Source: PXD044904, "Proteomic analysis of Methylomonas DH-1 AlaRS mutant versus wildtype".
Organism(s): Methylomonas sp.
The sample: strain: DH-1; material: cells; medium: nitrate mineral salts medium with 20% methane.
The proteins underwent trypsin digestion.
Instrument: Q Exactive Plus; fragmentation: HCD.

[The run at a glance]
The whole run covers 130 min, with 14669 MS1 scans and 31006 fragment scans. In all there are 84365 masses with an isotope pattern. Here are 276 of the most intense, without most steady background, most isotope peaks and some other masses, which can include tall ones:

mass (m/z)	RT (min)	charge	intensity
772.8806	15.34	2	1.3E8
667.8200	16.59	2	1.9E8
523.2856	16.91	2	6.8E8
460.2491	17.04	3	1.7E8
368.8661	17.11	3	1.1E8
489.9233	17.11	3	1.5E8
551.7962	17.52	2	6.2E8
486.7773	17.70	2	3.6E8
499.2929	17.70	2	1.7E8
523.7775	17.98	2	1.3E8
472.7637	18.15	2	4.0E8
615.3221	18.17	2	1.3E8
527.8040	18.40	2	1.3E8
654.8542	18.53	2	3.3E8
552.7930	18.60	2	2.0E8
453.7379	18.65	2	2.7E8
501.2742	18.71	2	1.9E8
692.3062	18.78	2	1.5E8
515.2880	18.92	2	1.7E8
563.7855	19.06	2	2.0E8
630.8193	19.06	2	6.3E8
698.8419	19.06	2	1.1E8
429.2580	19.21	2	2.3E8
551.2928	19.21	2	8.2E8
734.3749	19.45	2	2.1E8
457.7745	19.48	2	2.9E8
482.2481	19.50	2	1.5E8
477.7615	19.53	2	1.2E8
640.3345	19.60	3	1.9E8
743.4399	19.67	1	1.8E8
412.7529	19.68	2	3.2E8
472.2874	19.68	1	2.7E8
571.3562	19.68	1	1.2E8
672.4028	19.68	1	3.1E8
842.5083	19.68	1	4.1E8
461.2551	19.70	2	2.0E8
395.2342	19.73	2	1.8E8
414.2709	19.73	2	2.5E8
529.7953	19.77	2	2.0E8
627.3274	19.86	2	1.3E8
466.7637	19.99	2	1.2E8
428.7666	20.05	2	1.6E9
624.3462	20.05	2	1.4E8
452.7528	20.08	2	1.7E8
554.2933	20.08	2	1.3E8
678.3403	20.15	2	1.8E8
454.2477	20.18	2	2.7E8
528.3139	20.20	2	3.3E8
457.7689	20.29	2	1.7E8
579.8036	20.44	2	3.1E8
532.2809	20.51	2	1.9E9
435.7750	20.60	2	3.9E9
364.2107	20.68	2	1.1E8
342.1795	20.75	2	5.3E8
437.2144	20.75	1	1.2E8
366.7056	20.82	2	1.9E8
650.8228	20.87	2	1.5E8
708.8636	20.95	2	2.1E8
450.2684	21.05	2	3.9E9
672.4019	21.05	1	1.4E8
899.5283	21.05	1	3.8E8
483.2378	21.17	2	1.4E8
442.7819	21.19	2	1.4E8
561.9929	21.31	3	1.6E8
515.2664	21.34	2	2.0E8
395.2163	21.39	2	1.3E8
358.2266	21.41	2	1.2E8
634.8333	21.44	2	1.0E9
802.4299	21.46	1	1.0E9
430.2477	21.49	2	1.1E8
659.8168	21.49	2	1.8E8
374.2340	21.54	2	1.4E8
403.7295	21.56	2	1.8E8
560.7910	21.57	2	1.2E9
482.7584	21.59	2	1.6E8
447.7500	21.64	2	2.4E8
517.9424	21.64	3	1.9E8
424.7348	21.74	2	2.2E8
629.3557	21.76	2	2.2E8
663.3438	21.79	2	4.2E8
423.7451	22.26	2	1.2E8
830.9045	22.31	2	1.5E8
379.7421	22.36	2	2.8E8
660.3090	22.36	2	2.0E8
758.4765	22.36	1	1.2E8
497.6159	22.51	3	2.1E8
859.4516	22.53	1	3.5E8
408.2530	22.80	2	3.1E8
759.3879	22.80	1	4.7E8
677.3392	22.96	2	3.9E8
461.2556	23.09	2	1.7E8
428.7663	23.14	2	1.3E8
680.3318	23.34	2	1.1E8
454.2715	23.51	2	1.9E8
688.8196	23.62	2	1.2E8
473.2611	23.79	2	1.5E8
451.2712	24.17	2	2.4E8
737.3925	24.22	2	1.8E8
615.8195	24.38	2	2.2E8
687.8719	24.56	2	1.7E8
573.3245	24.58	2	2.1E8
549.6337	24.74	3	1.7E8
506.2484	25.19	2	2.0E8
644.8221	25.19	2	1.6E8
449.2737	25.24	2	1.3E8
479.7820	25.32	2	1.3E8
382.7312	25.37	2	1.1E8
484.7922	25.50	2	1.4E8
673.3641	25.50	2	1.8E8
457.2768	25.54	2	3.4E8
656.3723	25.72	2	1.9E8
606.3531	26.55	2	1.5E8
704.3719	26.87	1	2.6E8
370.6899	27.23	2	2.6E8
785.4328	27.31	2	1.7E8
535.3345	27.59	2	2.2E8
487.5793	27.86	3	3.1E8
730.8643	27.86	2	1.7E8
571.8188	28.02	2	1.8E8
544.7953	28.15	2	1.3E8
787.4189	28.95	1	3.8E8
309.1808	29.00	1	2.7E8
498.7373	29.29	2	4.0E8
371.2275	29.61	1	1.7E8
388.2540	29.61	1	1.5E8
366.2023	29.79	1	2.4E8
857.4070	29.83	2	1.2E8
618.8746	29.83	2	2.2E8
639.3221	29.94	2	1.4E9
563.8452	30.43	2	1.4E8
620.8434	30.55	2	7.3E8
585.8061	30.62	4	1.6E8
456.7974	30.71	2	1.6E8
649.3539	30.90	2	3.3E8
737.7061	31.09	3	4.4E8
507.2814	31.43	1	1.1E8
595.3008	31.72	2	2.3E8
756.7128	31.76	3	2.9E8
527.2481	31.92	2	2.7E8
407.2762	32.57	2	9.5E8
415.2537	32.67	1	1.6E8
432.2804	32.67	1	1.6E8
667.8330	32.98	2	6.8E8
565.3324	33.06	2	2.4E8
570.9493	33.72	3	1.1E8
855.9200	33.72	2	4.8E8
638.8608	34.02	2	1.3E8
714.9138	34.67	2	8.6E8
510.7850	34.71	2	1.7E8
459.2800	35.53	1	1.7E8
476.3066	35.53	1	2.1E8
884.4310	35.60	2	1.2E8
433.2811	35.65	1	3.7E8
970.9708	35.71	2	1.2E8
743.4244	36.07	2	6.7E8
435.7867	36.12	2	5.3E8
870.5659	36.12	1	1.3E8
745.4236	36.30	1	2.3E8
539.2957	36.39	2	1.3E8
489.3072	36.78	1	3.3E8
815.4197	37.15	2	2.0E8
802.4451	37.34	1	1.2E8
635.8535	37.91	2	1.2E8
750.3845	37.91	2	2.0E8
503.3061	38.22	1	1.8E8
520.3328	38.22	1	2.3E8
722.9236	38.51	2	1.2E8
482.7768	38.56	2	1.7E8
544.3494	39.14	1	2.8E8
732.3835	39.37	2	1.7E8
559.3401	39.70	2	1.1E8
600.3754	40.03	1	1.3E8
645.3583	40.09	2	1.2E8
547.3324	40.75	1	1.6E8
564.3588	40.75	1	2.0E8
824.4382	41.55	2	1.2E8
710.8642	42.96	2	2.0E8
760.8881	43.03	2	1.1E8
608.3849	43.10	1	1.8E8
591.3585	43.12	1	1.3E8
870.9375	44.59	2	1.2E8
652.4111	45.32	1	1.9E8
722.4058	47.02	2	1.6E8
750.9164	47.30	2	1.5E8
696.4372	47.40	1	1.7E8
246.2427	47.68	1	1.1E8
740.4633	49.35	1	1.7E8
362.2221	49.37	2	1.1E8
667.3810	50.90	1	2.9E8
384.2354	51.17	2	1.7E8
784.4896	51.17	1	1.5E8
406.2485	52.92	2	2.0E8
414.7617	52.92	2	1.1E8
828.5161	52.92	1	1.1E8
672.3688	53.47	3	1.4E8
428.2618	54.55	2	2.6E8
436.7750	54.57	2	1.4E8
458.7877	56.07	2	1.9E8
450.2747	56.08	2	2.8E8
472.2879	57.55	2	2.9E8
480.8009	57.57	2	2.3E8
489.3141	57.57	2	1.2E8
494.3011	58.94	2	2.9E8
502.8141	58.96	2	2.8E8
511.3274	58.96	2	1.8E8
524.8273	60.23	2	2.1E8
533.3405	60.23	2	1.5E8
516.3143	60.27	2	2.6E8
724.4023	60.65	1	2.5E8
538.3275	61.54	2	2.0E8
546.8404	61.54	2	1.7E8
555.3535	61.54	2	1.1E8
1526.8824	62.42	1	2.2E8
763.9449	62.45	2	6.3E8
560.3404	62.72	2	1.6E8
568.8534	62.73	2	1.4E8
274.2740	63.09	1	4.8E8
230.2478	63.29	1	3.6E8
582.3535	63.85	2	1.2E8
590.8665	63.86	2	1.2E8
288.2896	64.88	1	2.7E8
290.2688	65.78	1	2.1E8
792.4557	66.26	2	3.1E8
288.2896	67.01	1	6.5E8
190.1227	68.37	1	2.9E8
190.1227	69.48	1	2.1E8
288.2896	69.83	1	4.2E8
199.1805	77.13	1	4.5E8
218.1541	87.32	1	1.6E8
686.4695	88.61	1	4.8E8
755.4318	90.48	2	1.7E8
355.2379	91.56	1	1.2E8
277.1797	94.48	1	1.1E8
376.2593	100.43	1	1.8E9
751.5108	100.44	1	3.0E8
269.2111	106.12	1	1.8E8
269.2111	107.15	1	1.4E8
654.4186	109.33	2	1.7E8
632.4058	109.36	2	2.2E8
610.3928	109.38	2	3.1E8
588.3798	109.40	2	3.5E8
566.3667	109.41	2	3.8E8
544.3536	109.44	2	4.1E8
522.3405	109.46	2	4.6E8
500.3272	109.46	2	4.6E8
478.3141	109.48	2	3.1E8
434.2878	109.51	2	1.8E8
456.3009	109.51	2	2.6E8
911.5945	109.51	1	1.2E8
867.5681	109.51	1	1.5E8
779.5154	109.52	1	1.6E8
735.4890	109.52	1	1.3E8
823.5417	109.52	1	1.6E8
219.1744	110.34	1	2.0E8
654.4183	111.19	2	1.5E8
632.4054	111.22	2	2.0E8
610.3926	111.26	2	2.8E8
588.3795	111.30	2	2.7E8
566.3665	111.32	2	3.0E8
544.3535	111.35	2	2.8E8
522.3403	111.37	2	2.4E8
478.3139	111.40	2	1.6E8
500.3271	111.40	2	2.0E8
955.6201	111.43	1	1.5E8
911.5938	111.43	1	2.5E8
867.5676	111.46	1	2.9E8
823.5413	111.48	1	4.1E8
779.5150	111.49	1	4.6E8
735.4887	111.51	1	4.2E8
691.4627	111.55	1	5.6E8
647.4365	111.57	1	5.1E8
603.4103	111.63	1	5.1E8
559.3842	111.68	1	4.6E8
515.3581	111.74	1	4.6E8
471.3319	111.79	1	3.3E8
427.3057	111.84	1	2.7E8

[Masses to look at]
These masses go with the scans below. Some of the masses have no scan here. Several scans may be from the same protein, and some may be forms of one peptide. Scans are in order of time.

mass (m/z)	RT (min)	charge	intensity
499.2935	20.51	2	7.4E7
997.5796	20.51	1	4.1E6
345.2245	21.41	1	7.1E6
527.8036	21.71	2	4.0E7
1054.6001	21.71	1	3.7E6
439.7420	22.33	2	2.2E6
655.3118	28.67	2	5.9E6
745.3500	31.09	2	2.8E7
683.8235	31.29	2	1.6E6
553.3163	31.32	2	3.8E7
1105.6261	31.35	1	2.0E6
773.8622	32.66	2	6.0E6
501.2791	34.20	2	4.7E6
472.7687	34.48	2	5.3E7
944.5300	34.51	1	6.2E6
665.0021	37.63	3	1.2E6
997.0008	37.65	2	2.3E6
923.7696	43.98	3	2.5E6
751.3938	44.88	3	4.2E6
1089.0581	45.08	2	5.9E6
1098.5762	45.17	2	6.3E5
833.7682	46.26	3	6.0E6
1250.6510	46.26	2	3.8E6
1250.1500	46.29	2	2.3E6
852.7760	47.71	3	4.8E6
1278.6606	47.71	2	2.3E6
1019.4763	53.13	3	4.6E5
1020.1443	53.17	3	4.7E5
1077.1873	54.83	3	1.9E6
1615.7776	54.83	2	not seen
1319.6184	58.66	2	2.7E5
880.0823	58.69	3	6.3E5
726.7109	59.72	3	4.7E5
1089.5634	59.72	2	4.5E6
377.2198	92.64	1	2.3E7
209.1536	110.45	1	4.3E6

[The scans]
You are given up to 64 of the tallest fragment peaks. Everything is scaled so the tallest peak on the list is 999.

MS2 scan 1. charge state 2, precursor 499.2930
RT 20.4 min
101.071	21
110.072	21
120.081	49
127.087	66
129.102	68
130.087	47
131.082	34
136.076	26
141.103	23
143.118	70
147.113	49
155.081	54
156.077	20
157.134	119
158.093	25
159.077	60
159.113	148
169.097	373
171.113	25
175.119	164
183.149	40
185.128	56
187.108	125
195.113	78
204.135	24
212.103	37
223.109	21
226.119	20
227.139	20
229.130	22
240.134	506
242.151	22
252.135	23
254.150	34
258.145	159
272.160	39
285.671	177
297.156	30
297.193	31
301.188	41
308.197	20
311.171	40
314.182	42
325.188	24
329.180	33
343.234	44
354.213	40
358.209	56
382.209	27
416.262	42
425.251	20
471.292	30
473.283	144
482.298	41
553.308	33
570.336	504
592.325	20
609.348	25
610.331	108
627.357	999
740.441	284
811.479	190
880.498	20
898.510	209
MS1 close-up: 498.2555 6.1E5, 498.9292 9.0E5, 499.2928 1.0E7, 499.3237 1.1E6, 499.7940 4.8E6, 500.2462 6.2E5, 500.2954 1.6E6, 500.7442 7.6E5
Labelled peaks:
175.119: y1 +R
416.262: y4 +GLA
473.283: y5 +G
570.336: y6 +P
285.671: y6^2
627.357: y7 +G
314.182: y7^2
740.441: y8 +L
811.479: y9 +A
898.510: y10 +S
187.108: b2 +VS
258.145: b3 +A
158.093: y1-NH3
229.130: y2-NH3
553.308: y6-NH3
610.331: y7-NH3
880.498: y10-H2O
169.097: b2-H2O
240.134: b3-H2O
159.113: a2
127.087: int(GP-CO)
131.082: int(SA-CO)
143.118: int(LG-CO)
155.081: int(GP)
157.134: int(AL-CO)
159.077: int(SA)
171.113: int(LG)
185.128: int(AL)
212.103: int(GPG)
242.151: int(ALG)
254.150: int(SAL-H2O)
272.160: int(SAL)
325.188: int(LGPG)
329.180: int(SALG)
Proposed peptide: VSALGPGGLAR - near certain
From: DNA-directed RNA polymerase subunit beta (rpoB, A0A177NUF9, Methylomonas koyamae)

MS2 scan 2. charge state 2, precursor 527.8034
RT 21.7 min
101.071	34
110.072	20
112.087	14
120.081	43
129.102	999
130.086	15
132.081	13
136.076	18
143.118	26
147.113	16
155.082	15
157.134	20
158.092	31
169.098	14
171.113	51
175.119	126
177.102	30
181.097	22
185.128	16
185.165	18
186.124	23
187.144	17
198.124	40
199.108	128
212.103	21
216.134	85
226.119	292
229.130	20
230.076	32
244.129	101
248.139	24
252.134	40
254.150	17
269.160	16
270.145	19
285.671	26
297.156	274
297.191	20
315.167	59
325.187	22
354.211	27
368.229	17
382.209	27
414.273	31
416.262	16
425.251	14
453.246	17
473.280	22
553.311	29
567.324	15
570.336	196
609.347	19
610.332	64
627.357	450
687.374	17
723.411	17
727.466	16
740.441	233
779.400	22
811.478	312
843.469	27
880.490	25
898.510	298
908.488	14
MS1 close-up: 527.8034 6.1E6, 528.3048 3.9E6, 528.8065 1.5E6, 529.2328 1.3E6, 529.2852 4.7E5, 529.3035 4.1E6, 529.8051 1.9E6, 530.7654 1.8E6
Compared with scan 1, the neutral mass is about 57.02 Da heavier. Recurring here: that scan's y4, y5, y6, y6^2, y7, y8, y9 and y10. Shifted by that mass: that scan's b2 to 244.129, b3 to 315.167.
Labelled peaks:
175.119: y1 +R
416.262: y4 +GLA
473.280: y5 +G
570.336: y6 +P
285.671: y6^2
627.357: y7 +G
740.441: y8 +L
811.478: y9 +A
898.510: y10 +S
244.129: b2 +(cam)-VS
315.167: b3 +A
880.490: b10
158.092: y1-NH3
229.130: y2-NH3
553.311: y6-NH3
610.332: y7-NH3
723.411: y8-NH3
226.119: b2-H2O
297.156: b3-H2O
129.102: a1
216.134: a2
143.118: int(LG-CO)
155.082: int(GP)
157.134: int(AL-CO)
171.113: int(LG)
185.128: int(AL)
212.103: int(GPG)
325.187: int(LGPG)
112.087: Imm-R-NH3
Proposed peptide: (cam)-VSALGPGGLAR - very likely
From: DNA-directed RNA polymerase subunit beta (rpoB, A0A177NUF9, Methylomonas koyamae)

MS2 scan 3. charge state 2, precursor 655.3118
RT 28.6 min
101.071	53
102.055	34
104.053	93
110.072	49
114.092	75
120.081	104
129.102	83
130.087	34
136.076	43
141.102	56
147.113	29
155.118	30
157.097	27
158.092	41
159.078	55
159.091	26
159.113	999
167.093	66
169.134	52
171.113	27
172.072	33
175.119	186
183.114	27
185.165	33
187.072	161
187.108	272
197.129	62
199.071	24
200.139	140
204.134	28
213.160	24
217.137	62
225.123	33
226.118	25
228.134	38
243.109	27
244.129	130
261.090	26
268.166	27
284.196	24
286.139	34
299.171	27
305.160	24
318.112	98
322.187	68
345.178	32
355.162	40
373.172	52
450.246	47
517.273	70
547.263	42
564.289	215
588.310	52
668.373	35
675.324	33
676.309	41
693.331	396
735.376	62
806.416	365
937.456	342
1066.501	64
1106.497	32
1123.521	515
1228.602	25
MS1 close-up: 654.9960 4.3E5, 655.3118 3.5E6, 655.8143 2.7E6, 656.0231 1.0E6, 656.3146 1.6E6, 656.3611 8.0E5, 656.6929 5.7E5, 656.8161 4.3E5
Labelled peaks:
175.119: y1 +R
322.187: y2 +F
450.246: y3 +Q
564.289: y4 +N
693.331: y5 +E
806.416: y6 +I
937.456: y7 +M
1066.501: y8 +E
1123.521: y9 +G
187.108: b2 +SV
244.129: b3 +G
373.172: b4 +E
158.092: y1-NH3
305.160: y2-NH3
547.263: y4-NH3
675.324: y5-H2O
676.309: y5-NH3
1106.497: y9-NH3
226.118: b3-H2O
355.162: b4-H2O
159.113: a2
345.178: a4
129.102: int(VG-CO)
157.097: int(VG)
159.078: int(GE-CO)
187.072: int(GE)
243.109: int(NQ)
261.090: int(EM)
286.139: int(VGE)
318.112: int(GEM)
101.071: Imm-Q
102.055: Imm-E
104.053: Imm-M
120.081: Imm-F
Proposed peptide: SVGEMIENQFR - near certain
From: DNA-directed RNA polymerase subunit beta (rpoB, A0A177NUF9, Methylomonas koyamae)

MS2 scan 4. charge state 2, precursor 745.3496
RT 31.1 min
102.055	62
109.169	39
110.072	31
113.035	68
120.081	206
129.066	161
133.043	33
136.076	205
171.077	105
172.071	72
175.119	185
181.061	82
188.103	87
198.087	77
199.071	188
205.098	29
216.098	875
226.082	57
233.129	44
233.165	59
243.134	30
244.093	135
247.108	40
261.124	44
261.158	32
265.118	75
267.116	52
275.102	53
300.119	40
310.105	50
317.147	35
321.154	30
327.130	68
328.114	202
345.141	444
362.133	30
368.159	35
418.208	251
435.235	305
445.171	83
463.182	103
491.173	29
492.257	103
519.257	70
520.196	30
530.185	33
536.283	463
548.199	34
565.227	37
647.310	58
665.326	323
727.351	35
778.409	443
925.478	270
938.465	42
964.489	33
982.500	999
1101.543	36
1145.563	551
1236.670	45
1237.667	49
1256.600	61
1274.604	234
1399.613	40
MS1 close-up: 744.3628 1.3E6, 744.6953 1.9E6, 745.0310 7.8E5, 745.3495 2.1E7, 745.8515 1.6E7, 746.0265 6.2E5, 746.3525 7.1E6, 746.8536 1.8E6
Labelled peaks:
175.119: y1 +R
435.235: y3 +PY
536.283: y4 +T
665.326: y5 +E
778.409: y6 +L
925.478: y7 +F
982.500: y8 +G
1145.563: y9 +Y
1274.604: y10 +E
216.098: b2 +TN
345.141: b3 +E
565.227: b5 +YG
321.154: y2-NH3
418.208: y3-NH3
519.257: y4-NH3
647.310: y5-H2O
964.489: y8-H2O
1256.600: y10-H2O
198.087: b2-H2O
199.071: b2-NH3
327.130: b3-H2O
328.114: b3-NH3
491.173: b4-NH3
548.199: b5-NH3
188.103: a2
317.147: a3
205.098: int(GF)
226.082: int(NE-H2O)
233.129: int(PY-CO)
233.165: int(FL-CO)
243.134: int(LE)
244.093: int(NE)
261.124: int(PY)
261.158: int(FL)
368.159: int(YGF)
102.055: Imm-E
120.081: Imm-F
136.076: Imm-Y
Proposed peptide: TNEYGFLETPYR - near certain
From: DNA-directed RNA polymerase subunit beta (rpoB, A0A177NUF9, Methylomonas koyamae)

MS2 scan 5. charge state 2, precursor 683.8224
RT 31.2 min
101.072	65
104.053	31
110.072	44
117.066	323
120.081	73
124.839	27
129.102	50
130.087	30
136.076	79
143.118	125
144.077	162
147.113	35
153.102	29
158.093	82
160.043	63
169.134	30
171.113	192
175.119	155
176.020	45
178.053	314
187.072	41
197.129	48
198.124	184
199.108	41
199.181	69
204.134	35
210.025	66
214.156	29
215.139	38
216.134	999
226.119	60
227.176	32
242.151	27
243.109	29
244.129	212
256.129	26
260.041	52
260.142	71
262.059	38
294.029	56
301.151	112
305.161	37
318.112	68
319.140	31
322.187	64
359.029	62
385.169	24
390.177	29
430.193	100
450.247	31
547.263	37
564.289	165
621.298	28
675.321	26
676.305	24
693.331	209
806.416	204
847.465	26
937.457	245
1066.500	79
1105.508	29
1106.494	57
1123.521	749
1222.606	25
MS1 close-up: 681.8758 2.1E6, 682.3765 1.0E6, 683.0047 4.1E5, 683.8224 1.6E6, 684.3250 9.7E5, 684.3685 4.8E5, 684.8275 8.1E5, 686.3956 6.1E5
Compared with scan 3, this peptide measures about 57.02 Da heavier. The peaks in common include scan 3's y2, y3, y4, y5, y6, y7, y8 and y9. Shifted by that mass: scan 3's b2 to 244.129, b3 to 301.151, b4 to 430.193.
Labelled peaks:
175.119: y1 +R
322.187: y2 +F
450.247: y3 +Q
564.289: y4 +N
693.331: y5 +E
806.416: y6 +I
937.457: y7 +M
1066.500: y8 +E
1123.521: y9 +G
244.129: b2 +(cam)-SV
301.151: b3 +G
430.193: b4 +E
158.093: y1-NH3
305.161: y2-NH3
547.263: y4-NH3
676.305: y5-NH3
1105.508: y9-H2O
1106.494: y9-NH3
226.119: b2-H2O
117.066: a1
216.134: a2
187.072: int(GE)
243.109: int(NQ)
318.112: int(GEM)
390.177: int(NQF)
101.072: Imm-Q
104.053: Imm-M
120.081: Imm-F
Proposed peptide: (cam)-SVGEMIENQFR - toss-up
From: DNA-directed RNA polymerase subunit beta (rpoB, A0A177NUF9, Methylomonas koyamae), if the peptide is right

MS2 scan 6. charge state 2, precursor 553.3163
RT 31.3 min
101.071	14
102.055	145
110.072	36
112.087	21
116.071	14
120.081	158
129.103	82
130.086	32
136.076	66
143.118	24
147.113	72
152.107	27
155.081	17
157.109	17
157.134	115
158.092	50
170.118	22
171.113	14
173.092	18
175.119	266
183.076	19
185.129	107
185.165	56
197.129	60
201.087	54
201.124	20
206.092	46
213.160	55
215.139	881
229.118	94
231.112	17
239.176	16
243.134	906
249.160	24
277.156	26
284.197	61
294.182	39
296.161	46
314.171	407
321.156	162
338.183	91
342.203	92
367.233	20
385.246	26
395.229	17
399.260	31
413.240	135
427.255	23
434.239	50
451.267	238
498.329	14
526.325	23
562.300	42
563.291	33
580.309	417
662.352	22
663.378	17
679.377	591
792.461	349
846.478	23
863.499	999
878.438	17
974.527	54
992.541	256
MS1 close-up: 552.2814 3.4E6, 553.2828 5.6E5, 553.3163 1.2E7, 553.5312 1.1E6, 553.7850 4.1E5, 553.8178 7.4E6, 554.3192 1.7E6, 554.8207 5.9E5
Labelled peaks:
175.119: y1 +R
338.183: y2 +Y
451.267: y3 +I
580.309: y4 +E
679.377: y5 +V
792.461: y6 +L
863.499: y7 +A
992.541: y8 +E
243.134: b2 +LE
314.171: b3 +A
427.255: b4 +L
526.325: b5 +V
157.109: y1-H2O
158.092: y1-NH3
321.156: y2-NH3
434.239: y3-NH3
562.300: y4-H2O
662.352: y5-NH3
846.478: y7-NH3
974.527: y8-H2O
296.161: b3-H2O
215.139: a2
399.260: a4
498.329: a5
157.134: int(AL-CO)
173.092: int(EA-CO)
183.076: int(EA-H2O)
185.129: int(AL)
185.165: int(LV-CO)
201.087: int(EA)
201.124: int(VE-CO)
213.160: int(LV)
229.118: int(VE)
249.160: int(IY-CO)
277.156: int(IY)
284.197: int(ALV)
342.203: int(LVE)
413.240: int(EALV)
102.055: Imm-E
112.087: Imm-R-NH3
136.076: Imm-Y
Proposed peptide: LEALVEIYR - near certain
From: DNA-directed RNA polymerase subunit beta (rpoB, A0A177NUF9, Methylomonas koyamae)

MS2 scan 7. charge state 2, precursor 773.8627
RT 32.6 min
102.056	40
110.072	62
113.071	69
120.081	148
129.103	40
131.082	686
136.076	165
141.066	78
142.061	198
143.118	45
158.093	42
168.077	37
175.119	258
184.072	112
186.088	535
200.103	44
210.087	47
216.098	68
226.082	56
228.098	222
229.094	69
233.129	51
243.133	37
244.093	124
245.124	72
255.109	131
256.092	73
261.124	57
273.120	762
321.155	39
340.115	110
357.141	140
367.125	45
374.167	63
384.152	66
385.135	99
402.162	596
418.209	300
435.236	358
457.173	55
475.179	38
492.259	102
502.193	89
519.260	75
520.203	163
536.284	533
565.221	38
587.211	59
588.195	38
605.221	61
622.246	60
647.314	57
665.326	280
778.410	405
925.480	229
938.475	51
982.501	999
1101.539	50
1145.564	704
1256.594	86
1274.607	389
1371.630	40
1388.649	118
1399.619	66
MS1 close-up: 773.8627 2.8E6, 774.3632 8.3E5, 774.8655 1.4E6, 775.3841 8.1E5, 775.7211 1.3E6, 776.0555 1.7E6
Against scan 4, the neutral mass is about 57.03 Da heavier. Shared peaks include that scan's y3, y4, y5, y6, y7, y8, y9 and y10. Moved by the same mass: scan 4's b2 to 273.120, b3 to 402.162, b5 to 622.246.
Labelled peaks:
175.119: y1 +R
435.236: y3 +PY
536.284: y4 +T
665.326: y5 +E
778.410: y6 +L
925.480: y7 +F
982.501: y8 +G
1145.564: y9 +Y
1274.607: y10 +E
1388.649: y11 +N
273.120: b2 +(cam)-TN
402.162: b3 +E
565.221: b4 +Y
622.246: b5 +G
158.093: y1-NH3
321.155: y2-NH3
418.209: y3-NH3
519.260: y4-NH3
647.314: y5-H2O
1256.594: y10-H2O
1371.630: y11-NH3
255.109: b2-H2O
256.092: b2-NH3
384.152: b3-H2O
385.135: b3-NH3
605.221: b5-NH3
131.082: a1
245.124: a2
374.167: a3
216.098: int(NE-CO)
226.082: int(NE-H2O)
233.129: int(PY-CO)
243.133: int(LE)
244.093: int(NE)
261.124: int(PY)
102.056: Imm-E
120.081: Imm-F
136.076: Imm-Y
Proposed peptide: (cam)-TNEYGFLETPYR - likely
From: DNA-directed RNA polymerase subunit beta (rpoB, A0A177NUF9, Methylomonas koyamae), if the peptide is right

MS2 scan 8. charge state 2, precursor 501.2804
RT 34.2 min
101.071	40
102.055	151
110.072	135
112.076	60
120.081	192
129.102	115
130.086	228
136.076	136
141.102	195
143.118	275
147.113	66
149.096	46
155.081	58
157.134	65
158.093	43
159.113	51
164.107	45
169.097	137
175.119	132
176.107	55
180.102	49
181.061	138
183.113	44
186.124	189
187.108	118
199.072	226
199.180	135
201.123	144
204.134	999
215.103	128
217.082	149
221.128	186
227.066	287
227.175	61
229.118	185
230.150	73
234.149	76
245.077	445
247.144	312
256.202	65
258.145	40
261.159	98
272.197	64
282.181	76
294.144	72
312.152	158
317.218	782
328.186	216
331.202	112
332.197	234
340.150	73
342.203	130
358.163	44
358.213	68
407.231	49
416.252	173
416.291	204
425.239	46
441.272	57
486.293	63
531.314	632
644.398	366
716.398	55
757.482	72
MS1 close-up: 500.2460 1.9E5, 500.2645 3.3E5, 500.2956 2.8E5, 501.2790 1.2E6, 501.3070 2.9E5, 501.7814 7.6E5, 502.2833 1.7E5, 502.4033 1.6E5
Labelled peaks: no assignments
Proposed peptide: not identified

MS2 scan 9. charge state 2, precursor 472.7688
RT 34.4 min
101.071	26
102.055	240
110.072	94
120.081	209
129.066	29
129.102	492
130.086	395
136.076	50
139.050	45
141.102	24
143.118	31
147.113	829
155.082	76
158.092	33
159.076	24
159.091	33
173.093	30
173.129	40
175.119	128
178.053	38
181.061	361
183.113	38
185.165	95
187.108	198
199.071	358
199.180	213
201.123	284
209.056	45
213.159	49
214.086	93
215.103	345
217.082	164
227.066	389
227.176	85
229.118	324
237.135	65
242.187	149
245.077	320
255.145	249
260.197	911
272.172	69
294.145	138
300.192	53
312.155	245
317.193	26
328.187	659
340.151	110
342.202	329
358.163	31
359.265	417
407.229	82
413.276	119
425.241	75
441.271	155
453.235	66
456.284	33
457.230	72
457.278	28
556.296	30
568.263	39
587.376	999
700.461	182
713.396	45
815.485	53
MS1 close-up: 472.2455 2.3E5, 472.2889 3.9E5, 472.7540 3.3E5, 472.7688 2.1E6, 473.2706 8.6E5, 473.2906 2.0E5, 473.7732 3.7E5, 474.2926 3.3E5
Labelled peaks:
147.113: y1 +K
260.197: y2 +L
359.265: y3 +V
587.376: y5 +ID
700.461: y6 +I
815.485: y7 +D
245.077: b2 +ED
358.163: b3 +I
129.102: y1-H2O
130.086: y1-NH3
242.187: y2-H2O
456.284: y4-H2O
227.066: b2-H2O
340.151: b3-H2O
453.235: b4-H2O
568.263: b5-H2O
102.055: a1
217.082: a2
185.165: int(VL-CO)
187.108: int(DV-CO)
199.180: int(II-CO)
201.123: int(DI-CO)
213.159: int(VL)
215.103: int(DV)
227.176: int(II)
229.118: int(DI)
328.187: int(IDV)
342.202: int(DII)
441.271: int(IIDV)
457.230: int(DIID)
Proposed peptide: EDIIDVLK - near certain
From: DNA-directed RNA polymerase subunit beta (rpoB, A0A177NUF9, Methylomonas koyamae)

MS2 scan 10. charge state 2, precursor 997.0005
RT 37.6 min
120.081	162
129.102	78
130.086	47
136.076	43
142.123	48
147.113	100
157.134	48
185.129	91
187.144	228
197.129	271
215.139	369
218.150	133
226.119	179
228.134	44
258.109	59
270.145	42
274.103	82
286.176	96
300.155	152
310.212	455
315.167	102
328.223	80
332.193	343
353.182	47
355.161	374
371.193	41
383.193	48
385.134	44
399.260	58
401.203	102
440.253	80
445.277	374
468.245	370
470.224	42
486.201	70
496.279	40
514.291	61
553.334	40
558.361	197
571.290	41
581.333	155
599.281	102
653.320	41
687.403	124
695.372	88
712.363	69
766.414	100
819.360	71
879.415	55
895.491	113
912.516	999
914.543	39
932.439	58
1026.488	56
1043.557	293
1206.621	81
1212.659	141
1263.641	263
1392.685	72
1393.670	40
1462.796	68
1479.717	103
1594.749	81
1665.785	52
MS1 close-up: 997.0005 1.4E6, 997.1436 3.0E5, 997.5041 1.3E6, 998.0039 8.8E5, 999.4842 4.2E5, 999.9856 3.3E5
Labelled peaks:
147.113: y1 +K
218.150: y2 +A
332.193: y3 +N
445.277: y4 +I
558.361: y5 +I
687.403: y6 +E
912.516: y8 +PQ
1043.557: y9 +M
1206.621: y10 +Y
1263.641: y11 +G
1392.685: y12 +E
1479.717: y13 +S
1594.749: y14 +D
1665.785: y15 +A
215.139: b2 +LT
328.223: b3 +L
399.260: b4 +A
514.291: b5 +D
129.102: y1-H2O
130.086: y1-NH3
315.167: y3-NH3
895.491: y8-NH3
197.129: b2-H2O
310.212: b3-H2O
496.279: b5-H2O
932.439: b9-H2O
187.144: a2
157.134: int(LA-CO)
185.129: int(LA)
226.119: int(PQ)
228.134: int(IN)
258.109: int(QE)
274.103: int(ADS)
286.176: int(TLA)
300.155: int(LAD)
353.182: int(QEI-H2O)
355.161: int(PQE)
371.193: int(QEI)
401.203: int(TLAD)
468.245: int(PQEI)
486.201: int(MPQE)
581.333: int(PQEII)
695.372: int(PQEIIN)
136.076: Imm-Y
Proposed peptide: LTLADSEGYMPQEIINAK - near certain
From: DNA-directed RNA polymerase subunit beta (rpoB, A0A177NUF9, Methylomonas koyamae)

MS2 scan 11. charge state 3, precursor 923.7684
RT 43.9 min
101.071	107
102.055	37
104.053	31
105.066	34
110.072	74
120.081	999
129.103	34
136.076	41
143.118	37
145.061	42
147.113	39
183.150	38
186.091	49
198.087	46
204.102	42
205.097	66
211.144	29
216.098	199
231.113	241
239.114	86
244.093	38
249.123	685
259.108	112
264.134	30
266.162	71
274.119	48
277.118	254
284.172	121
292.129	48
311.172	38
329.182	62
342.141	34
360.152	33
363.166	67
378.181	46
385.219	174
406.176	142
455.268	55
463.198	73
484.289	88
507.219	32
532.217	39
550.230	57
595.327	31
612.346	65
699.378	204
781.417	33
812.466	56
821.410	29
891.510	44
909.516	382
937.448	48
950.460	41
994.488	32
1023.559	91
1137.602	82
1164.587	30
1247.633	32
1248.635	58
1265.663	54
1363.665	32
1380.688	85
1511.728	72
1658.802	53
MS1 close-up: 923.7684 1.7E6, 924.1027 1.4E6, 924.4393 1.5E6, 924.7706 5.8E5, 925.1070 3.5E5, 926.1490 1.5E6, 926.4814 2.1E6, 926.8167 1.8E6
Labelled peaks:
147.113: y1 +K
284.172: y2 +H
385.219: y3 +T
484.289: y4 +V
612.346: y5 +Q
699.378: y6 +S
812.466: y7 +L
909.516: y8 +P
1023.559: y9 +N
1137.602: y10 +N
1265.663: y11 +Q
1380.688: y12 +D
1511.728: y13 +M
1658.802: y14 +F
937.448: y16^2 +SQ
277.118: b2 +EF
129.103: y1-H2O
266.162: y2-H2O
891.510: y8-H2O
1248.635: y11-NH3
1363.665: y12-NH3
259.108: b2-H2O
406.176: b3-H2O
463.198: b4-H2O
550.230: b5-H2O
102.055: a1
249.123: a2
145.061: int(GS)
183.150: int(PL-CO)
198.087: int(SQ-H2O)
205.097: int(FG)
211.144: int(PL)
216.098: int(SQ)
239.114: int(TH)
244.093: int(DQ)
274.119: int(FGS-H2O)
292.129: int(FGS)
311.172: int(SQL-H2O)
329.182: int(SQL)
360.152: int(GSSQ)
363.166: int(SQF)
101.071: Imm-Q
104.053: Imm-M
110.072: Imm-H
120.081: Imm-F
Proposed peptide: EFFGSSQLSQFMDQNNPLSQVTHK - near certain
From: DNA-directed RNA polymerase subunit beta (rpoB, A0A177NUF9, Methylomonas koyamae)

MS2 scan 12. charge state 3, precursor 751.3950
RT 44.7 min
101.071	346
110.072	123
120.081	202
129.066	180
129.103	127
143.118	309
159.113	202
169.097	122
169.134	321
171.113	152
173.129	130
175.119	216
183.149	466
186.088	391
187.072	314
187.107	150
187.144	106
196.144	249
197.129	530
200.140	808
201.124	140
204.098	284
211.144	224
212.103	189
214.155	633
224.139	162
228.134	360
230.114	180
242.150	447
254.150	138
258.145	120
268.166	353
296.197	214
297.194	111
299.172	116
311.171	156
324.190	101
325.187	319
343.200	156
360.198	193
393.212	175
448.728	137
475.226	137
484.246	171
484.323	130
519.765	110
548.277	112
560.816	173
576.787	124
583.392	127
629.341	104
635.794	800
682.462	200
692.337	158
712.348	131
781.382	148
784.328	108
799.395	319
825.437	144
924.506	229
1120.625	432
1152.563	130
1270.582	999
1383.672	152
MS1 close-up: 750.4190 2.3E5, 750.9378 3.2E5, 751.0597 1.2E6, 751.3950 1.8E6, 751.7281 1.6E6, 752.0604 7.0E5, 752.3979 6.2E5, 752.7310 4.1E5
Labelled peaks:
175.119: y1 +R
360.198: y3 +AN
475.226: y4 +D
784.328: y6 +H(cam)D
1270.582: y10
635.794: y10^2
1383.672: y11 +I
692.337: y11^2
242.150: b2 +QI
224.139: b2-H2O
324.190: b3-NH3
101.071: a1
214.155: a2
212.103: int(AAS-H2O)
230.114: int(AAS)
258.145: int(SVA)
343.200: int(AASI)
110.072: Imm-H
120.081: Imm-F
Proposed peptide: QIVSVAASIIPFLEH(cam)DDANR - long shot / QIVSVAASIIPFLEHD(cam)DANR - long shot
The site of the modification is ambiguous.
From: DNA-directed RNA polymerase subunit beta (rpoB, A0A177NUF9, Methylomonas koyamae), if the peptide is right

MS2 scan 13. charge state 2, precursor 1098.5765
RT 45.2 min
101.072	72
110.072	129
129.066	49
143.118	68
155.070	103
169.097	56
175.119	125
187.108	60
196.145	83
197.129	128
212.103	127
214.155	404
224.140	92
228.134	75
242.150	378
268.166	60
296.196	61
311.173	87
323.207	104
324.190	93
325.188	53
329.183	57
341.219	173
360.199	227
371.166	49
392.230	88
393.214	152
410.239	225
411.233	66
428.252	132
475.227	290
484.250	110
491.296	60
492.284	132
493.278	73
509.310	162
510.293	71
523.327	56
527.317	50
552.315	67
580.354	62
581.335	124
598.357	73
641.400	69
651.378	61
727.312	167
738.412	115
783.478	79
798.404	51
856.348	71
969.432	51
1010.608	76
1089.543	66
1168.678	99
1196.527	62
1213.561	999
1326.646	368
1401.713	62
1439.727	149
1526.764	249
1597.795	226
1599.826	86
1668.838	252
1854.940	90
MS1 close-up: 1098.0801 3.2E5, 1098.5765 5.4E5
Labelled peaks:
175.119: y1 +R
360.199: y3 +AN
475.227: y4 +D
727.312: y6 +HD
856.348: y7 +E
969.432: y8 +L
1213.561: y10 +PF
1326.646: y11 +I
1439.727: y12 +I
1526.764: y13 +S
1597.795: y14 +A
1668.838: y15 +A
1854.940: y17 +SV
242.150: b2 +QI
341.219: b3 +V
428.252: b4 +S
527.317: b5 +V
598.357: b6 +A
1196.527: y10-NH3
224.140: b2-H2O
323.207: b3-H2O
324.190: b3-NH3
410.239: b4-H2O
509.310: b5-H2O
510.293: b5-NH3
581.335: b6-NH3
651.378: b7-H2O
738.412: b8-H2O
101.072: a1
214.155: a2
169.097: int(VS-H2O)
187.108: int(VS)
329.183: int(SVAA)
110.072: Imm-H
Proposed peptide: QIVSVAASIIPFLEHDDANR at M+1 - near certain
From: DNA-directed RNA polymerase subunit beta (rpoB, A0A177NUF9, Methylomonas koyamae)

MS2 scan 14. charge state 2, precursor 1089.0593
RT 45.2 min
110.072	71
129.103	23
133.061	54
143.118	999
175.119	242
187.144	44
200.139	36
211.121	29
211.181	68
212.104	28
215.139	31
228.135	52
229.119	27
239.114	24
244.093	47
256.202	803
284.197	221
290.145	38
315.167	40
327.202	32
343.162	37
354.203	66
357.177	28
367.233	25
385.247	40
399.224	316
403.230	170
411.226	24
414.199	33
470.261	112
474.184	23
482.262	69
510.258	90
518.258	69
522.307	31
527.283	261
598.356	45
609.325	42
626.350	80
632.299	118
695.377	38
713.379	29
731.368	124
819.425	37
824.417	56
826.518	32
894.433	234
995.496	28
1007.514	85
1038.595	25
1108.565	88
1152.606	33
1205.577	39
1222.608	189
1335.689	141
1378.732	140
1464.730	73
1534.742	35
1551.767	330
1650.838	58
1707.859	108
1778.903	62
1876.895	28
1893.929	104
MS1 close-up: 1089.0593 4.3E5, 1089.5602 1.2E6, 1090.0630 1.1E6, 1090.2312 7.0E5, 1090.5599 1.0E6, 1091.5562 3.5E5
Labelled peaks:
175.119: y1 +R
290.145: y2 +D
403.230: y3 +L
518.258: y4 +D
632.299: y5 +N
731.368: y6 +V
894.433: y7 +Y
1007.514: y8 +L
1108.565: y9 +T
1222.608: y10 +N
1335.689: y11 +I
1464.730: y12 +E
1551.767: y13 +S
1650.838: y14 +V
1707.859: y15 +G
1778.903: y16 +A
1893.929: y17 +D
284.197: b2 +(cam)-LI
399.224: b3 +D
470.261: b4 +A
527.283: b5 +G
626.350: b6 +V
713.379: b7 +S
1205.577: y10-NH3
1534.742: y13-NH3
1876.895: y17-NH3
995.496: y18-NH3^2
695.377: b7-H2O
824.417: b8-H2O
143.118: a1
256.202: a2
598.356: a6
187.144: int(TL-CO)
200.139: int(IN-CO)
215.139: int(TL)
228.135: int(IN)
229.119: int(ID)
244.093: int(DAG)
315.167: int(AGVS)
343.162: int(NDL)
357.177: int(EIN)
Proposed peptide: (cam)-LIDAGVSEINTLYVNDLDR - long shot
From: DNA-directed RNA polymerase subunit beta (rpoB, A0A177NUF9, Methylomonas koyamae), if the peptide is right

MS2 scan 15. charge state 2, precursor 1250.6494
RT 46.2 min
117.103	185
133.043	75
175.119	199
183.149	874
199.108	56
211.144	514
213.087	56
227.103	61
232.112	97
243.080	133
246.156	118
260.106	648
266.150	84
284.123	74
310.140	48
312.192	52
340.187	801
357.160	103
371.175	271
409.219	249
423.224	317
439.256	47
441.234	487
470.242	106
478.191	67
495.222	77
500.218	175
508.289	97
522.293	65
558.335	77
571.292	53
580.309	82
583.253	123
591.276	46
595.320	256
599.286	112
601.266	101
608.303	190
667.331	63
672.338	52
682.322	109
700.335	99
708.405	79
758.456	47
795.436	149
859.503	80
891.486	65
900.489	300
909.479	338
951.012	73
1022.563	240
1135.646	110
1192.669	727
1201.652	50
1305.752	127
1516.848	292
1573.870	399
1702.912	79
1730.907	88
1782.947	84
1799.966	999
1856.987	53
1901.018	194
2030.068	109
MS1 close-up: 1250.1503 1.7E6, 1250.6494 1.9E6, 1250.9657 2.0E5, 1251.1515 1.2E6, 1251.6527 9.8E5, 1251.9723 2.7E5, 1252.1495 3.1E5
Labelled peaks:
175.119: y1 +R
246.156: y2 +A
409.219: y3 +Y
508.289: y4 +V
595.320: y5 +S
708.405: y6 +L
795.436: y7 +S
909.479: y8 +N
1022.563: y9 +I
1135.646: y10 +L
1192.669: y11 +G
1305.752: y12 +I
1516.848: y14 +PN
1573.870: y15 +G
1702.912: y16 +E
1799.966: y17 +P
900.489: y17^2
1901.018: y18 +T
951.012: y18^2
2030.068: y19 +E
260.106: b2 +VC(cam)
357.160: b3 +P
470.242: b4 +I
599.286: b5 +E
700.335: b6 +T
1782.947: y17-NH3
682.322: b6-H2O
232.112: a2
571.292: a5
672.338: a6
183.149: int(PI-CO)
199.108: int(TP)
211.144: int(PI)
227.103: int(PE)
284.123: int(PEG)
340.187: int(PIE)
371.175: int(C(cam)PI)
441.234: int(PIET)
495.222: int(PEGPN)
500.218: int(C(cam)PIE)
608.303: int(PEGPNI)
667.331: int(PIETPE)
133.043: Imm-C(cam)
Proposed peptide: VC(cam)PIETPEGPNIGLINSLSVYAR at M+1 - near certain
From: DNA-directed RNA polymerase subunit beta (rpoB, A0A177NUF9, Methylomonas koyamae)

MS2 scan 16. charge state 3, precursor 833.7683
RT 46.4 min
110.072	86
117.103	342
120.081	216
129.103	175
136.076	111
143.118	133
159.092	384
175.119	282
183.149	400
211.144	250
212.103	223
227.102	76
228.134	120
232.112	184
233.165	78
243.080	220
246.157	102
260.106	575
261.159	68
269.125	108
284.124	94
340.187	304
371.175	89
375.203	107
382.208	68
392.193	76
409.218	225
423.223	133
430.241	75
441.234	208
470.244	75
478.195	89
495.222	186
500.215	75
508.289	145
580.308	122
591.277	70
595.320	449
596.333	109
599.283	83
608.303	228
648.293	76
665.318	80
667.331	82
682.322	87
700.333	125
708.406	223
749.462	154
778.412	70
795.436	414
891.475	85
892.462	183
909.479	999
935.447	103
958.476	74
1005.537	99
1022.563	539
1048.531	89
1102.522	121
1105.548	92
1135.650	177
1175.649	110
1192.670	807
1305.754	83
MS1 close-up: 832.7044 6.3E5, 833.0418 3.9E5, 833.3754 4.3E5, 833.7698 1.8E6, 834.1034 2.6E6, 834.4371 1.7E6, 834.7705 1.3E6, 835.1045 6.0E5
Labelled peaks:
175.119: y1 +R
246.157: y2 +A
409.218: y3 +Y
508.289: y4 +V
595.320: y5 +S
708.406: y6 +L
795.436: y7 +S
909.479: y8 +N
1022.563: y9 +I
1135.650: y10 +L
1192.670: y11 +G
1305.754: y12 +I
260.106: b2 +VC(cam)
470.244: b4 +PI
599.283: b5 +E
700.333: b6 +T
392.193: y3-NH3
778.412: y7-NH3
891.475: y8-H2O
1005.537: y9-NH3
1175.649: y11-NH3
682.322: b6-H2O
232.112: a2
183.149: int(PI-CO)
211.144: int(PI)
212.103: int(PN)
227.102: int(PE)
228.134: int(NI)
269.125: int(GPN)
284.124: int(PEG)
340.187: int(PIE)
371.175: int(C(cam)PI)
382.208: int(GPNI)
441.234: int(PIET)
495.222: int(PEGPN)
500.215: int(C(cam)PIE)
608.303: int(PEGPNI)
667.331: int(PIETPE)
136.076: Imm-Y
Proposed peptide: VC(cam)PIETPEGPNIGLINSLSVYAR - near certain
From: DNA-directed RNA polymerase subunit beta (rpoB, A0A177NUF9, Methylomonas koyamae)

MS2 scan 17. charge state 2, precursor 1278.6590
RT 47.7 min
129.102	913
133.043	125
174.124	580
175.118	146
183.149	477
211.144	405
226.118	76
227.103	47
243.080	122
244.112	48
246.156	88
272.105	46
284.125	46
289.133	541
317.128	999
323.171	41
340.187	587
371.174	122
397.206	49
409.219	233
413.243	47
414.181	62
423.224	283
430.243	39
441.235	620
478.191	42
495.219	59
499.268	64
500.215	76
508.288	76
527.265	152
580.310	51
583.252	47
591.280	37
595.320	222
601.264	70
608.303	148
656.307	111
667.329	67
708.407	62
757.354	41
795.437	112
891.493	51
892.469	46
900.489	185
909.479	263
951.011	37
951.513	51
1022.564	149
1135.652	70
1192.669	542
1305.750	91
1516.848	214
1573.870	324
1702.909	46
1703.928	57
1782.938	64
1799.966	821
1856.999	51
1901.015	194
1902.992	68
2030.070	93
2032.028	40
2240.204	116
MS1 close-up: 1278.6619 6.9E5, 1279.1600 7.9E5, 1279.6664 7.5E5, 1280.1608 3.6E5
Relative to scan 16, this peptide measures about 57.02 Da heavier. Recurring here: scan 16's y5, y6, y7, y8, y9, y10, y11 and y12. Moved by the same mass: scan 16's b2 to 317.128, b4 to 527.265, b5 to 656.307, b6 to 757.354.
Labelled peaks:
175.118: y1 +R
246.156: y2 +A
409.219: y3 +Y
508.288: y4 +V
595.320: y5 +S
708.407: y6 +L
795.437: y7 +S
909.479: y8 +N
1022.564: y9 +I
1135.652: y10 +L
1192.669: y11 +G
1305.750: y12 +I
1516.848: y14 +PN
1573.870: y15 +G
1702.909: y16 +E
1799.966: y17 +P
900.489: y17^2
1901.015: y18 +T
951.011: y18^2
2030.070: y19 +E
2240.204: y21 +PI
317.128: b2 +(cam)-VC(cam)
414.181: b3 +P
527.265: b4 +I
656.307: b5 +E
757.354: b6 +T
1782.938: y17-NH3
129.102: a1
289.133: a2
499.268: a4
183.149: int(PI-CO)
211.144: int(PI)
227.103: int(PE)
284.125: int(PEG)
340.187: int(PIE)
371.174: int(C(cam)PI)
441.235: int(PIET)
495.219: int(PEGPN)
500.215: int(C(cam)PIE)
608.303: int(PEGPNI)
667.329: int(PIETPE)
133.043: Imm-C(cam)
951.513: y18^2 isotope
Proposed peptide: (cam)-VC(cam)PIETPEGPNIGLINSLSVYAR - very likely
From: DNA-directed RNA polymerase subunit beta (rpoB, A0A177NUF9, Methylomonas koyamae)

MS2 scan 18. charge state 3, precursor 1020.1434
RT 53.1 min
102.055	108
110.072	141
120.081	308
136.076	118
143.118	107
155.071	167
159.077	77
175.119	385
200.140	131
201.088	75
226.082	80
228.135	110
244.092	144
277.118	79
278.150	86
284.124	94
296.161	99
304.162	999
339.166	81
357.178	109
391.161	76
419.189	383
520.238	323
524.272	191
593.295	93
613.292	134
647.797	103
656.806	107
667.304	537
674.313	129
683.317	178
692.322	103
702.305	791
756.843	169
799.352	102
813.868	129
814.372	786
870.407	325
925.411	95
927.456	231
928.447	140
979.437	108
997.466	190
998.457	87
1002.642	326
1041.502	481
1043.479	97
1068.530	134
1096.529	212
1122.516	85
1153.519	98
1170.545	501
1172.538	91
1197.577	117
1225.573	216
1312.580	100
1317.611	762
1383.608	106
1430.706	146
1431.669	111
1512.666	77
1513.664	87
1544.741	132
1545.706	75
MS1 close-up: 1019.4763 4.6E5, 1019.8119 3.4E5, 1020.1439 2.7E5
Labelled peaks:
175.119: y1 +R
304.162: y2 +E
520.238: y4 +TD
667.304: y5 +F
814.372: y6 +F
927.456: y7 +L
1041.502: y8 +N
1170.545: y9 +E
1317.611: y10 +F
1430.706: y11 +L
1544.741: y12 +N
419.189: b3 +MMR
702.305: b6 +PGE
799.352: b7 +P
997.466: b9 +PT
1096.529: b10 +V
1225.573: b11 +E
613.292: b11^2
656.806: b12^2 +S
692.322: b13^2 +A
1512.666: b14 +E
756.843: b14^2
813.868: b15^2 +N
870.407: b16^2 +L
1153.519: y9-NH3
647.797: b12-H2O^2
683.317: b13-H2O^2
674.313: a6
1068.530: a10
1197.577: a11
159.077: int(SA)
200.140: int(NL-CO)
201.088: int(AE)
226.082: int(EN-H2O)
228.135: int(NL)
244.092: int(EN)
277.118: int(FE)
278.150: int(PPT-H2O)
284.124: int(PGE)
296.161: int(PPT)
339.166: int(ENL-H2O)
357.178: int(ENL)
391.161: int(FEN)
524.272: int(PPTVE)
102.055: Imm-E
120.081: Imm-F
1513.664: b14 isotope
Proposed peptide: MMRPGEPPTVESAENLFENLFFTDER at M+2 - near certain
From: DNA-directed RNA polymerase subunit beta (rpoB, A0A177NUF9, Methylomonas koyamae)

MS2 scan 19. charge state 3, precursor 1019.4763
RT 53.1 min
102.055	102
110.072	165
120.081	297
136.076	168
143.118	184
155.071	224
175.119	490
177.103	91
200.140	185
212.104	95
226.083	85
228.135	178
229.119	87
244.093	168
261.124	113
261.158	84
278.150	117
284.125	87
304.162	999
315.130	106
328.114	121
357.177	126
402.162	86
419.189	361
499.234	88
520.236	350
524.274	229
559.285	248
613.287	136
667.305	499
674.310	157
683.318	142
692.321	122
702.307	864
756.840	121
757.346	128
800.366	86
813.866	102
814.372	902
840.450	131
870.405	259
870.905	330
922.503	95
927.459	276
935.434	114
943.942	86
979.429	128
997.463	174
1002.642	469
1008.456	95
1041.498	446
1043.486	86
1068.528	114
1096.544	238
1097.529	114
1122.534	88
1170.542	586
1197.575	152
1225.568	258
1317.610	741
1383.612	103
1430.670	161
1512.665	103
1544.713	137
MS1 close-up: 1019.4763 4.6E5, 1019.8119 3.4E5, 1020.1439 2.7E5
Labelled peaks:
175.119: y1 +R
304.162: y2 +E
520.236: y4 +TD
667.305: y5 +F
814.372: y6 +F
927.459: y7 +L
1041.498: y8 +N
1170.542: y9 +E
1317.610: y10 +F
419.189: b3 +MMR
702.307: b6 +PGE
997.463: b9 +PPT
499.234: b9^2
1225.568: b11 +VE
613.287: b11^2
692.321: b13^2 +SA
1512.665: b14 +E
756.840: b14^2
813.866: b15^2 +N
870.405: b16^2 +L
943.942: b17^2 +F
1008.456: b18^2 +E
402.162: b3-NH3
683.318: b13-H2O^2
935.434: b17-NH3^2
674.310: a6
1197.575: a11
200.140: int(NL-CO)
226.083: int(EN-H2O)
228.135: int(NL)
229.119: int(VE)
244.093: int(EN)
261.158: int(LF)
284.125: int(PGE)
315.130: int(AEN)
357.177: int(ENL)
524.274: int(PPTVE)
102.055: Imm-E
120.081: Imm-F
757.346: b14^2 isotope
870.905: b16^2 isotope
Proposed peptide: MMRPGEPPTVESAENLFENLFFTDER - near certain
From: DNA-directed RNA polymerase subunit beta (rpoB, A0A177NUF9, Methylomonas koyamae)

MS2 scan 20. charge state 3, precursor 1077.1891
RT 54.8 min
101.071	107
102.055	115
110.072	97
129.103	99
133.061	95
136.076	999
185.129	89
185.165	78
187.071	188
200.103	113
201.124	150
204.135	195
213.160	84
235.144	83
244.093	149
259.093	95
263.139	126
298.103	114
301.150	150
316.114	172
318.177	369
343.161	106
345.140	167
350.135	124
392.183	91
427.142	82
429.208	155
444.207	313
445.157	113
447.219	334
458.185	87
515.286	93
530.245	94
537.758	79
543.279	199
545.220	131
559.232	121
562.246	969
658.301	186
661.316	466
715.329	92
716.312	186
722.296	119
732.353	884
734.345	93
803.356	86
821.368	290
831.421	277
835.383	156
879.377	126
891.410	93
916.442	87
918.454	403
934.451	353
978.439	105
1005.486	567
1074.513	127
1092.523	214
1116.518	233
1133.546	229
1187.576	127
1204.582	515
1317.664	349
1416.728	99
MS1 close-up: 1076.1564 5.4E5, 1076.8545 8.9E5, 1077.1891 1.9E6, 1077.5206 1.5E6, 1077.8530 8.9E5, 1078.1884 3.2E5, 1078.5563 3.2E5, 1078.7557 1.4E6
Labelled peaks:
204.135: y2 +GK
318.177: y3 +N
447.219: y4 +E
562.246: y5 +D
661.316: y6 +V
732.353: y7 +A
831.421: y8 +V
918.454: y9 +S
1005.486: y10 +S
1133.546: y11 +Q
1204.582: y12 +A
1317.664: y13 +I
1416.728: y14 +V
201.124: b2 +VT
444.207: b4 +DQ
543.279: b5 +V
658.301: b6 +D
821.368: b7 +Y
934.451: b8 +I
1092.523: b10 +SA
129.103: y1-H2O
301.150: y3-NH3
429.208: y4-H2O
545.220: y5-NH3
715.329: y7-NH3
1116.518: y11-NH3
803.356: b7-H2O
916.442: b8-H2O
1074.513: b10-H2O
515.286: a5
185.129: int(AI)
185.165: int(VI-CO)
187.071: int(EG)
200.103: int(AQ)
213.160: int(VI)
235.144: int(YV-CO)
244.093: int(DQ)
259.093: int(EE)
263.139: int(YV)
298.103: int(EEG-H2O)
316.114: int(EEG)
343.161: int(DQV)
345.140: int(TDQ)
350.135: int(GEY)
392.183: int(DYI)
445.157: int(EEGE)
458.185: int(DQVD)
101.071: Imm-Q
102.055: Imm-E
136.076: Imm-Y
Proposed peptide: VTDQVDYISAIEEGEYVIAQSSVAVDENGK at M+1 - near certain
From: DNA-directed RNA polymerase subunit beta (rpoB, A0A177NUF9, Methylomonas koyamae)

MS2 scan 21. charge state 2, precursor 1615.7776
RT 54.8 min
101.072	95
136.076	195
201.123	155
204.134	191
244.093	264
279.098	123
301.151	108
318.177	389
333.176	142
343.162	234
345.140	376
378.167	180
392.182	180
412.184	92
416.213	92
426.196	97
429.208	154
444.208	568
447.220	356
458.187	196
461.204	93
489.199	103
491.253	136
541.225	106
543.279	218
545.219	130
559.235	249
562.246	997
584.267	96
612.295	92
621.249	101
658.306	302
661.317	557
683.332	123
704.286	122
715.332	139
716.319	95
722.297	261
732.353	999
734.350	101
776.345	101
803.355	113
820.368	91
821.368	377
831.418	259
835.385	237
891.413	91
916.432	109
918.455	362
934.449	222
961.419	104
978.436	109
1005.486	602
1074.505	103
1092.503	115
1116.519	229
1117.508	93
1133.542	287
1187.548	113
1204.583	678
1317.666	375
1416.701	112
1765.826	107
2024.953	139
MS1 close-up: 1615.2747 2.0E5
Labelled peaks:
204.134: y2 +GK
318.177: y3 +N
447.220: y4 +E
562.246: y5 +D
661.317: y6 +V
732.353: y7 +A
831.418: y8 +V
918.455: y9 +S
1005.486: y10 +S
1133.542: y11 +Q
1204.583: y12 +A
1317.666: y13 +I
201.123: b2 +VT
444.208: b4 +DQ
543.279: b5 +V
658.306: b6 +D
821.368: b7 +Y
934.449: b8 +I
1092.503: b10 +SA
2024.953: b18
301.151: y3-NH3
429.208: y4-H2O
545.219: y5-NH3
715.332: y7-NH3
1116.519: y11-NH3
1187.548: y12-NH3
426.196: b4-H2O
803.355: b7-H2O
916.432: b8-H2O
1074.505: b10-H2O
416.213: a4
244.093: int(DQ)
279.098: int(DY)
343.162: int(DQV)
345.140: int(TDQ)
378.167: int(VDY)
392.182: int(DYI)
458.187: int(DQVD)
491.253: int(VDYI)
101.072: Imm-Q
136.076: Imm-Y
Proposed peptide: VTDQVDYISAIEEGEYVIAQSSVAVDENGK at M+2 - near certain
From: DNA-directed RNA polymerase subunit beta (rpoB, A0A177NUF9, Methylomonas koyamae)

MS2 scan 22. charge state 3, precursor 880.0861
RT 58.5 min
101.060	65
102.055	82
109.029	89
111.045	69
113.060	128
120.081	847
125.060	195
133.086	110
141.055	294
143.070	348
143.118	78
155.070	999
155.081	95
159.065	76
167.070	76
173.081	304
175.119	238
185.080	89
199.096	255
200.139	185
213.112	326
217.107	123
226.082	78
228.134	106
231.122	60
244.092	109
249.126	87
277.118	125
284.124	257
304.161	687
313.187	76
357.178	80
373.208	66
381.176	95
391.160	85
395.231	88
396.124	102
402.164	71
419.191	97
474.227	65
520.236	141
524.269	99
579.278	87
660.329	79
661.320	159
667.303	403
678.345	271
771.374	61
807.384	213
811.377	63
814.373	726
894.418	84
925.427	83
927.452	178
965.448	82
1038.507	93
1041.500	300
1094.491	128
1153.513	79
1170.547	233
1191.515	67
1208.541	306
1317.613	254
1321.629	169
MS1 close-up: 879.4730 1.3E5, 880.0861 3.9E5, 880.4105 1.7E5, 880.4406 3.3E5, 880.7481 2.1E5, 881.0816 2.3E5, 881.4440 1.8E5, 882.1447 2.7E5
Against scan 19, the neutral mass is about 418.17 Da lighter. Shared peaks include scan 19's y2, y4, y5, y6, y7, y8, y9 and y10. Shifted by that mass: that scan's b9 to 579.278 (b6 here), b11 to 807.384 (b8 here), b14 to 1094.491 (b11 here).
Labelled peaks:
175.119: y1 +R
304.161: y2 +E
419.191: y3 +D
520.236: y4 +T
667.303: y5 +F
814.373: y6 +F
927.452: y7 +L
1041.500: y8 +N
1170.547: y9 +E
1317.613: y10 +F
155.081: b2 +PG
284.124: b3 +E
381.176: b4 +P
579.278: b6 +PT
678.345: b7 +V
807.384: b8 +E
894.418: b9 +S
965.448: b10 +A
1094.491: b11 +E
1208.541: b12 +N
1321.629: b13 +L
402.164: y3-NH3
1153.513: y9-NH3
660.329: b7-H2O
1191.515: b12-NH3
200.139: int(NL-CO)
226.082: int(EN-H2O)
228.134: int(NL)
244.092: int(EN)
277.118: int(FE)
357.178: int(ENL)
391.160: int(FEN)
395.231: int(PPTV)
524.269: int(PPTVE)
102.055: Imm-E
120.081: Imm-F
Proposed peptide: PGEPPTVESAENLFENLFFTDER - very likely
From: DNA-directed RNA polymerase subunit beta (rpoB, A0A177NUF9, Methylomonas koyamae)

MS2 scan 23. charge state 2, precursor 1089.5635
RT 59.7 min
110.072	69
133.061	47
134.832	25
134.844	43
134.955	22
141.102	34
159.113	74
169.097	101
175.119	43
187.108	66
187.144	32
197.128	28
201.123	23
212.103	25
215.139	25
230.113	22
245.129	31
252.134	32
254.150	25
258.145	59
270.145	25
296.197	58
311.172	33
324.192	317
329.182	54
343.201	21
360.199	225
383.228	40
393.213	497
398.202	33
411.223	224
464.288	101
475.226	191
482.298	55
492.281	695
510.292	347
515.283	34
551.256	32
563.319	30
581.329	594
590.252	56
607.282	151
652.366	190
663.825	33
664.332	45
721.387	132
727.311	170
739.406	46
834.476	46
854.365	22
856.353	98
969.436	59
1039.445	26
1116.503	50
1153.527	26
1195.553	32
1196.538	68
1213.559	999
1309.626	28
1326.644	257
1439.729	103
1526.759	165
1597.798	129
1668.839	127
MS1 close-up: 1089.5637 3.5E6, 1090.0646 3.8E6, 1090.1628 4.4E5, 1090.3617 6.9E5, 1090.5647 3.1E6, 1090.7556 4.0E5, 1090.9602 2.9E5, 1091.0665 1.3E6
Labelled peaks:
175.119: y1 +R
360.199: y3 +AN
475.226: y4 +D
590.252: y5 +D
727.311: y6 +H
856.353: y7 +E
969.436: y8 +L
1116.503: y9 +F
1213.559: y10 +P
607.282: y10^2
1326.644: y11 +I
663.825: y11^2
1439.729: y12 +I
1526.759: y13 +S
1597.798: y14 +A
1668.839: y15 +A
324.192: b3 +(pyro)-QIV
411.223: b4 +S
510.292: b5 +V
581.329: b6 +A
652.366: b7 +A
1195.553: y10-H2O
1196.538: y10-NH3
1309.626: y11-NH3
393.213: b4-H2O
492.281: b5-H2O
563.319: b6-H2O
721.387: b8-H2O
834.476: b9-H2O
197.128: a2
296.197: a3
383.228: a4
482.298: a5
159.113: int(VS-CO)
169.097: int(VS-H2O)
187.108: int(VS)
201.123: int(SI)
212.103: int(AAS-H2O)
230.113: int(AAS)
245.129: int(PF)
258.145: int(SVA)
329.182: int(SVAA)
110.072: Imm-H
664.332: y11^2 isotope
Proposed peptide: (pyro)-QIVSVAASIIPFLEHDDANR - near certain
From: DNA-directed RNA polymerase subunit beta (rpoB, A0A177NUF9, Methylomonas koyamae)

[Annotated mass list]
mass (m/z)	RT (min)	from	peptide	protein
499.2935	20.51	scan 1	VSALGPGGLAR	rpoB
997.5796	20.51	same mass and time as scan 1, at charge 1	VSALGPGGLAR	rpoB
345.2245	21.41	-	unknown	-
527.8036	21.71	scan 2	(cam)-VSALGPGGLAR	rpoB
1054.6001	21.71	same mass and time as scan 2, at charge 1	(cam)-VSALGPGGLAR	rpoB
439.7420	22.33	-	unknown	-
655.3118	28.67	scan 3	SVGEMIENQFR	rpoB
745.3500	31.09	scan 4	TNEYGFLETPYR	rpoB
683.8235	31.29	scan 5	(cam)-SVGEMIENQFR (uncertain)	rpoB, if the peptide is right
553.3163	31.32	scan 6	LEALVEIYR	rpoB
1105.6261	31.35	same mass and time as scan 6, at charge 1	LEALVEIYR	rpoB
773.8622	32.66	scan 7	(cam)-TNEYGFLETPYR (uncertain)	rpoB, if the peptide is right
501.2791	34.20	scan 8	unknown	-
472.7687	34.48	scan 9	EDIIDVLK	rpoB
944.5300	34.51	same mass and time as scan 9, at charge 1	EDIIDVLK	rpoB
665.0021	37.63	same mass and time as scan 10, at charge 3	LTLADSEGYMPQEIINAK	rpoB
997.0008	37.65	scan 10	LTLADSEGYMPQEIINAK	rpoB
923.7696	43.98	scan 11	EFFGSSQLSQFMDQNNPLSQVTHK	rpoB
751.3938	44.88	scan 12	QIVSVAASIIPFLEH(cam)DDANR (only a guess)	rpoB, if the peptide is right
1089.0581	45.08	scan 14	(cam)-LIDAGVSEINTLYVNDLDR (only a guess)	rpoB, if the peptide is right
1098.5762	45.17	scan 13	QIVSVAASIIPFLEHDDANR at M+1	rpoB
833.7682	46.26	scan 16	VC(cam)PIETPEGPNIGLINSLSVYAR	rpoB
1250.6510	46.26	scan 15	VC(cam)PIETPEGPNIGLINSLSVYAR at M+1	rpoB
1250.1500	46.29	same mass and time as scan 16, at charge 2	VC(cam)PIETPEGPNIGLINSLSVYAR	rpoB
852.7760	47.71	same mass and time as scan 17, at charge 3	(cam)-VC(cam)PIETPEGPNIGLINSLSVYAR	rpoB
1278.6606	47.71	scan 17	(cam)-VC(cam)PIETPEGPNIGLINSLSVYAR	rpoB
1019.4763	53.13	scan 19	MMRPGEPPTVESAENLFENLFFTDER	rpoB
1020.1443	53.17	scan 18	MMRPGEPPTVESAENLFENLFFTDER at M+2	rpoB
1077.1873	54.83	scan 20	VTDQVDYISAIEEGEYVIAQSSVAVDENGK at M+1	rpoB
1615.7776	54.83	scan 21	VTDQVDYISAIEEGEYVIAQSSVAVDENGK at M+2	rpoB
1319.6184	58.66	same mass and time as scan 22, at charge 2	PGEPPTVESAENLFENLFFTDER	rpoB
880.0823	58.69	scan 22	PGEPPTVESAENLFENLFFTDER	rpoB
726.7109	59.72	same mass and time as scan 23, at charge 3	(pyro)-QIVSVAASIIPFLEHDDANR	rpoB
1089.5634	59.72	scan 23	(pyro)-QIVSVAASIIPFLEHDDANR	rpoB
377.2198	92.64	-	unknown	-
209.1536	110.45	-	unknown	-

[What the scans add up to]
- Scans 1, 2, 3, 4, 6, 9, 10, 11, 13, 15, 16, 17, 18, 19, 20, 21, 22 and 23: 12 peptides of DNA-directed RNA polymerase subunit beta (rpoB, A0A177NUF9, Methylomonas koyamae). These scans cover residues 366-400, 429-436, 461-471, 485-502, 510-533, 536-546, 564-598, 605-634 and 665-684 of its 1358 residues. Scans 5, 7, 12 and 14 may belong here too.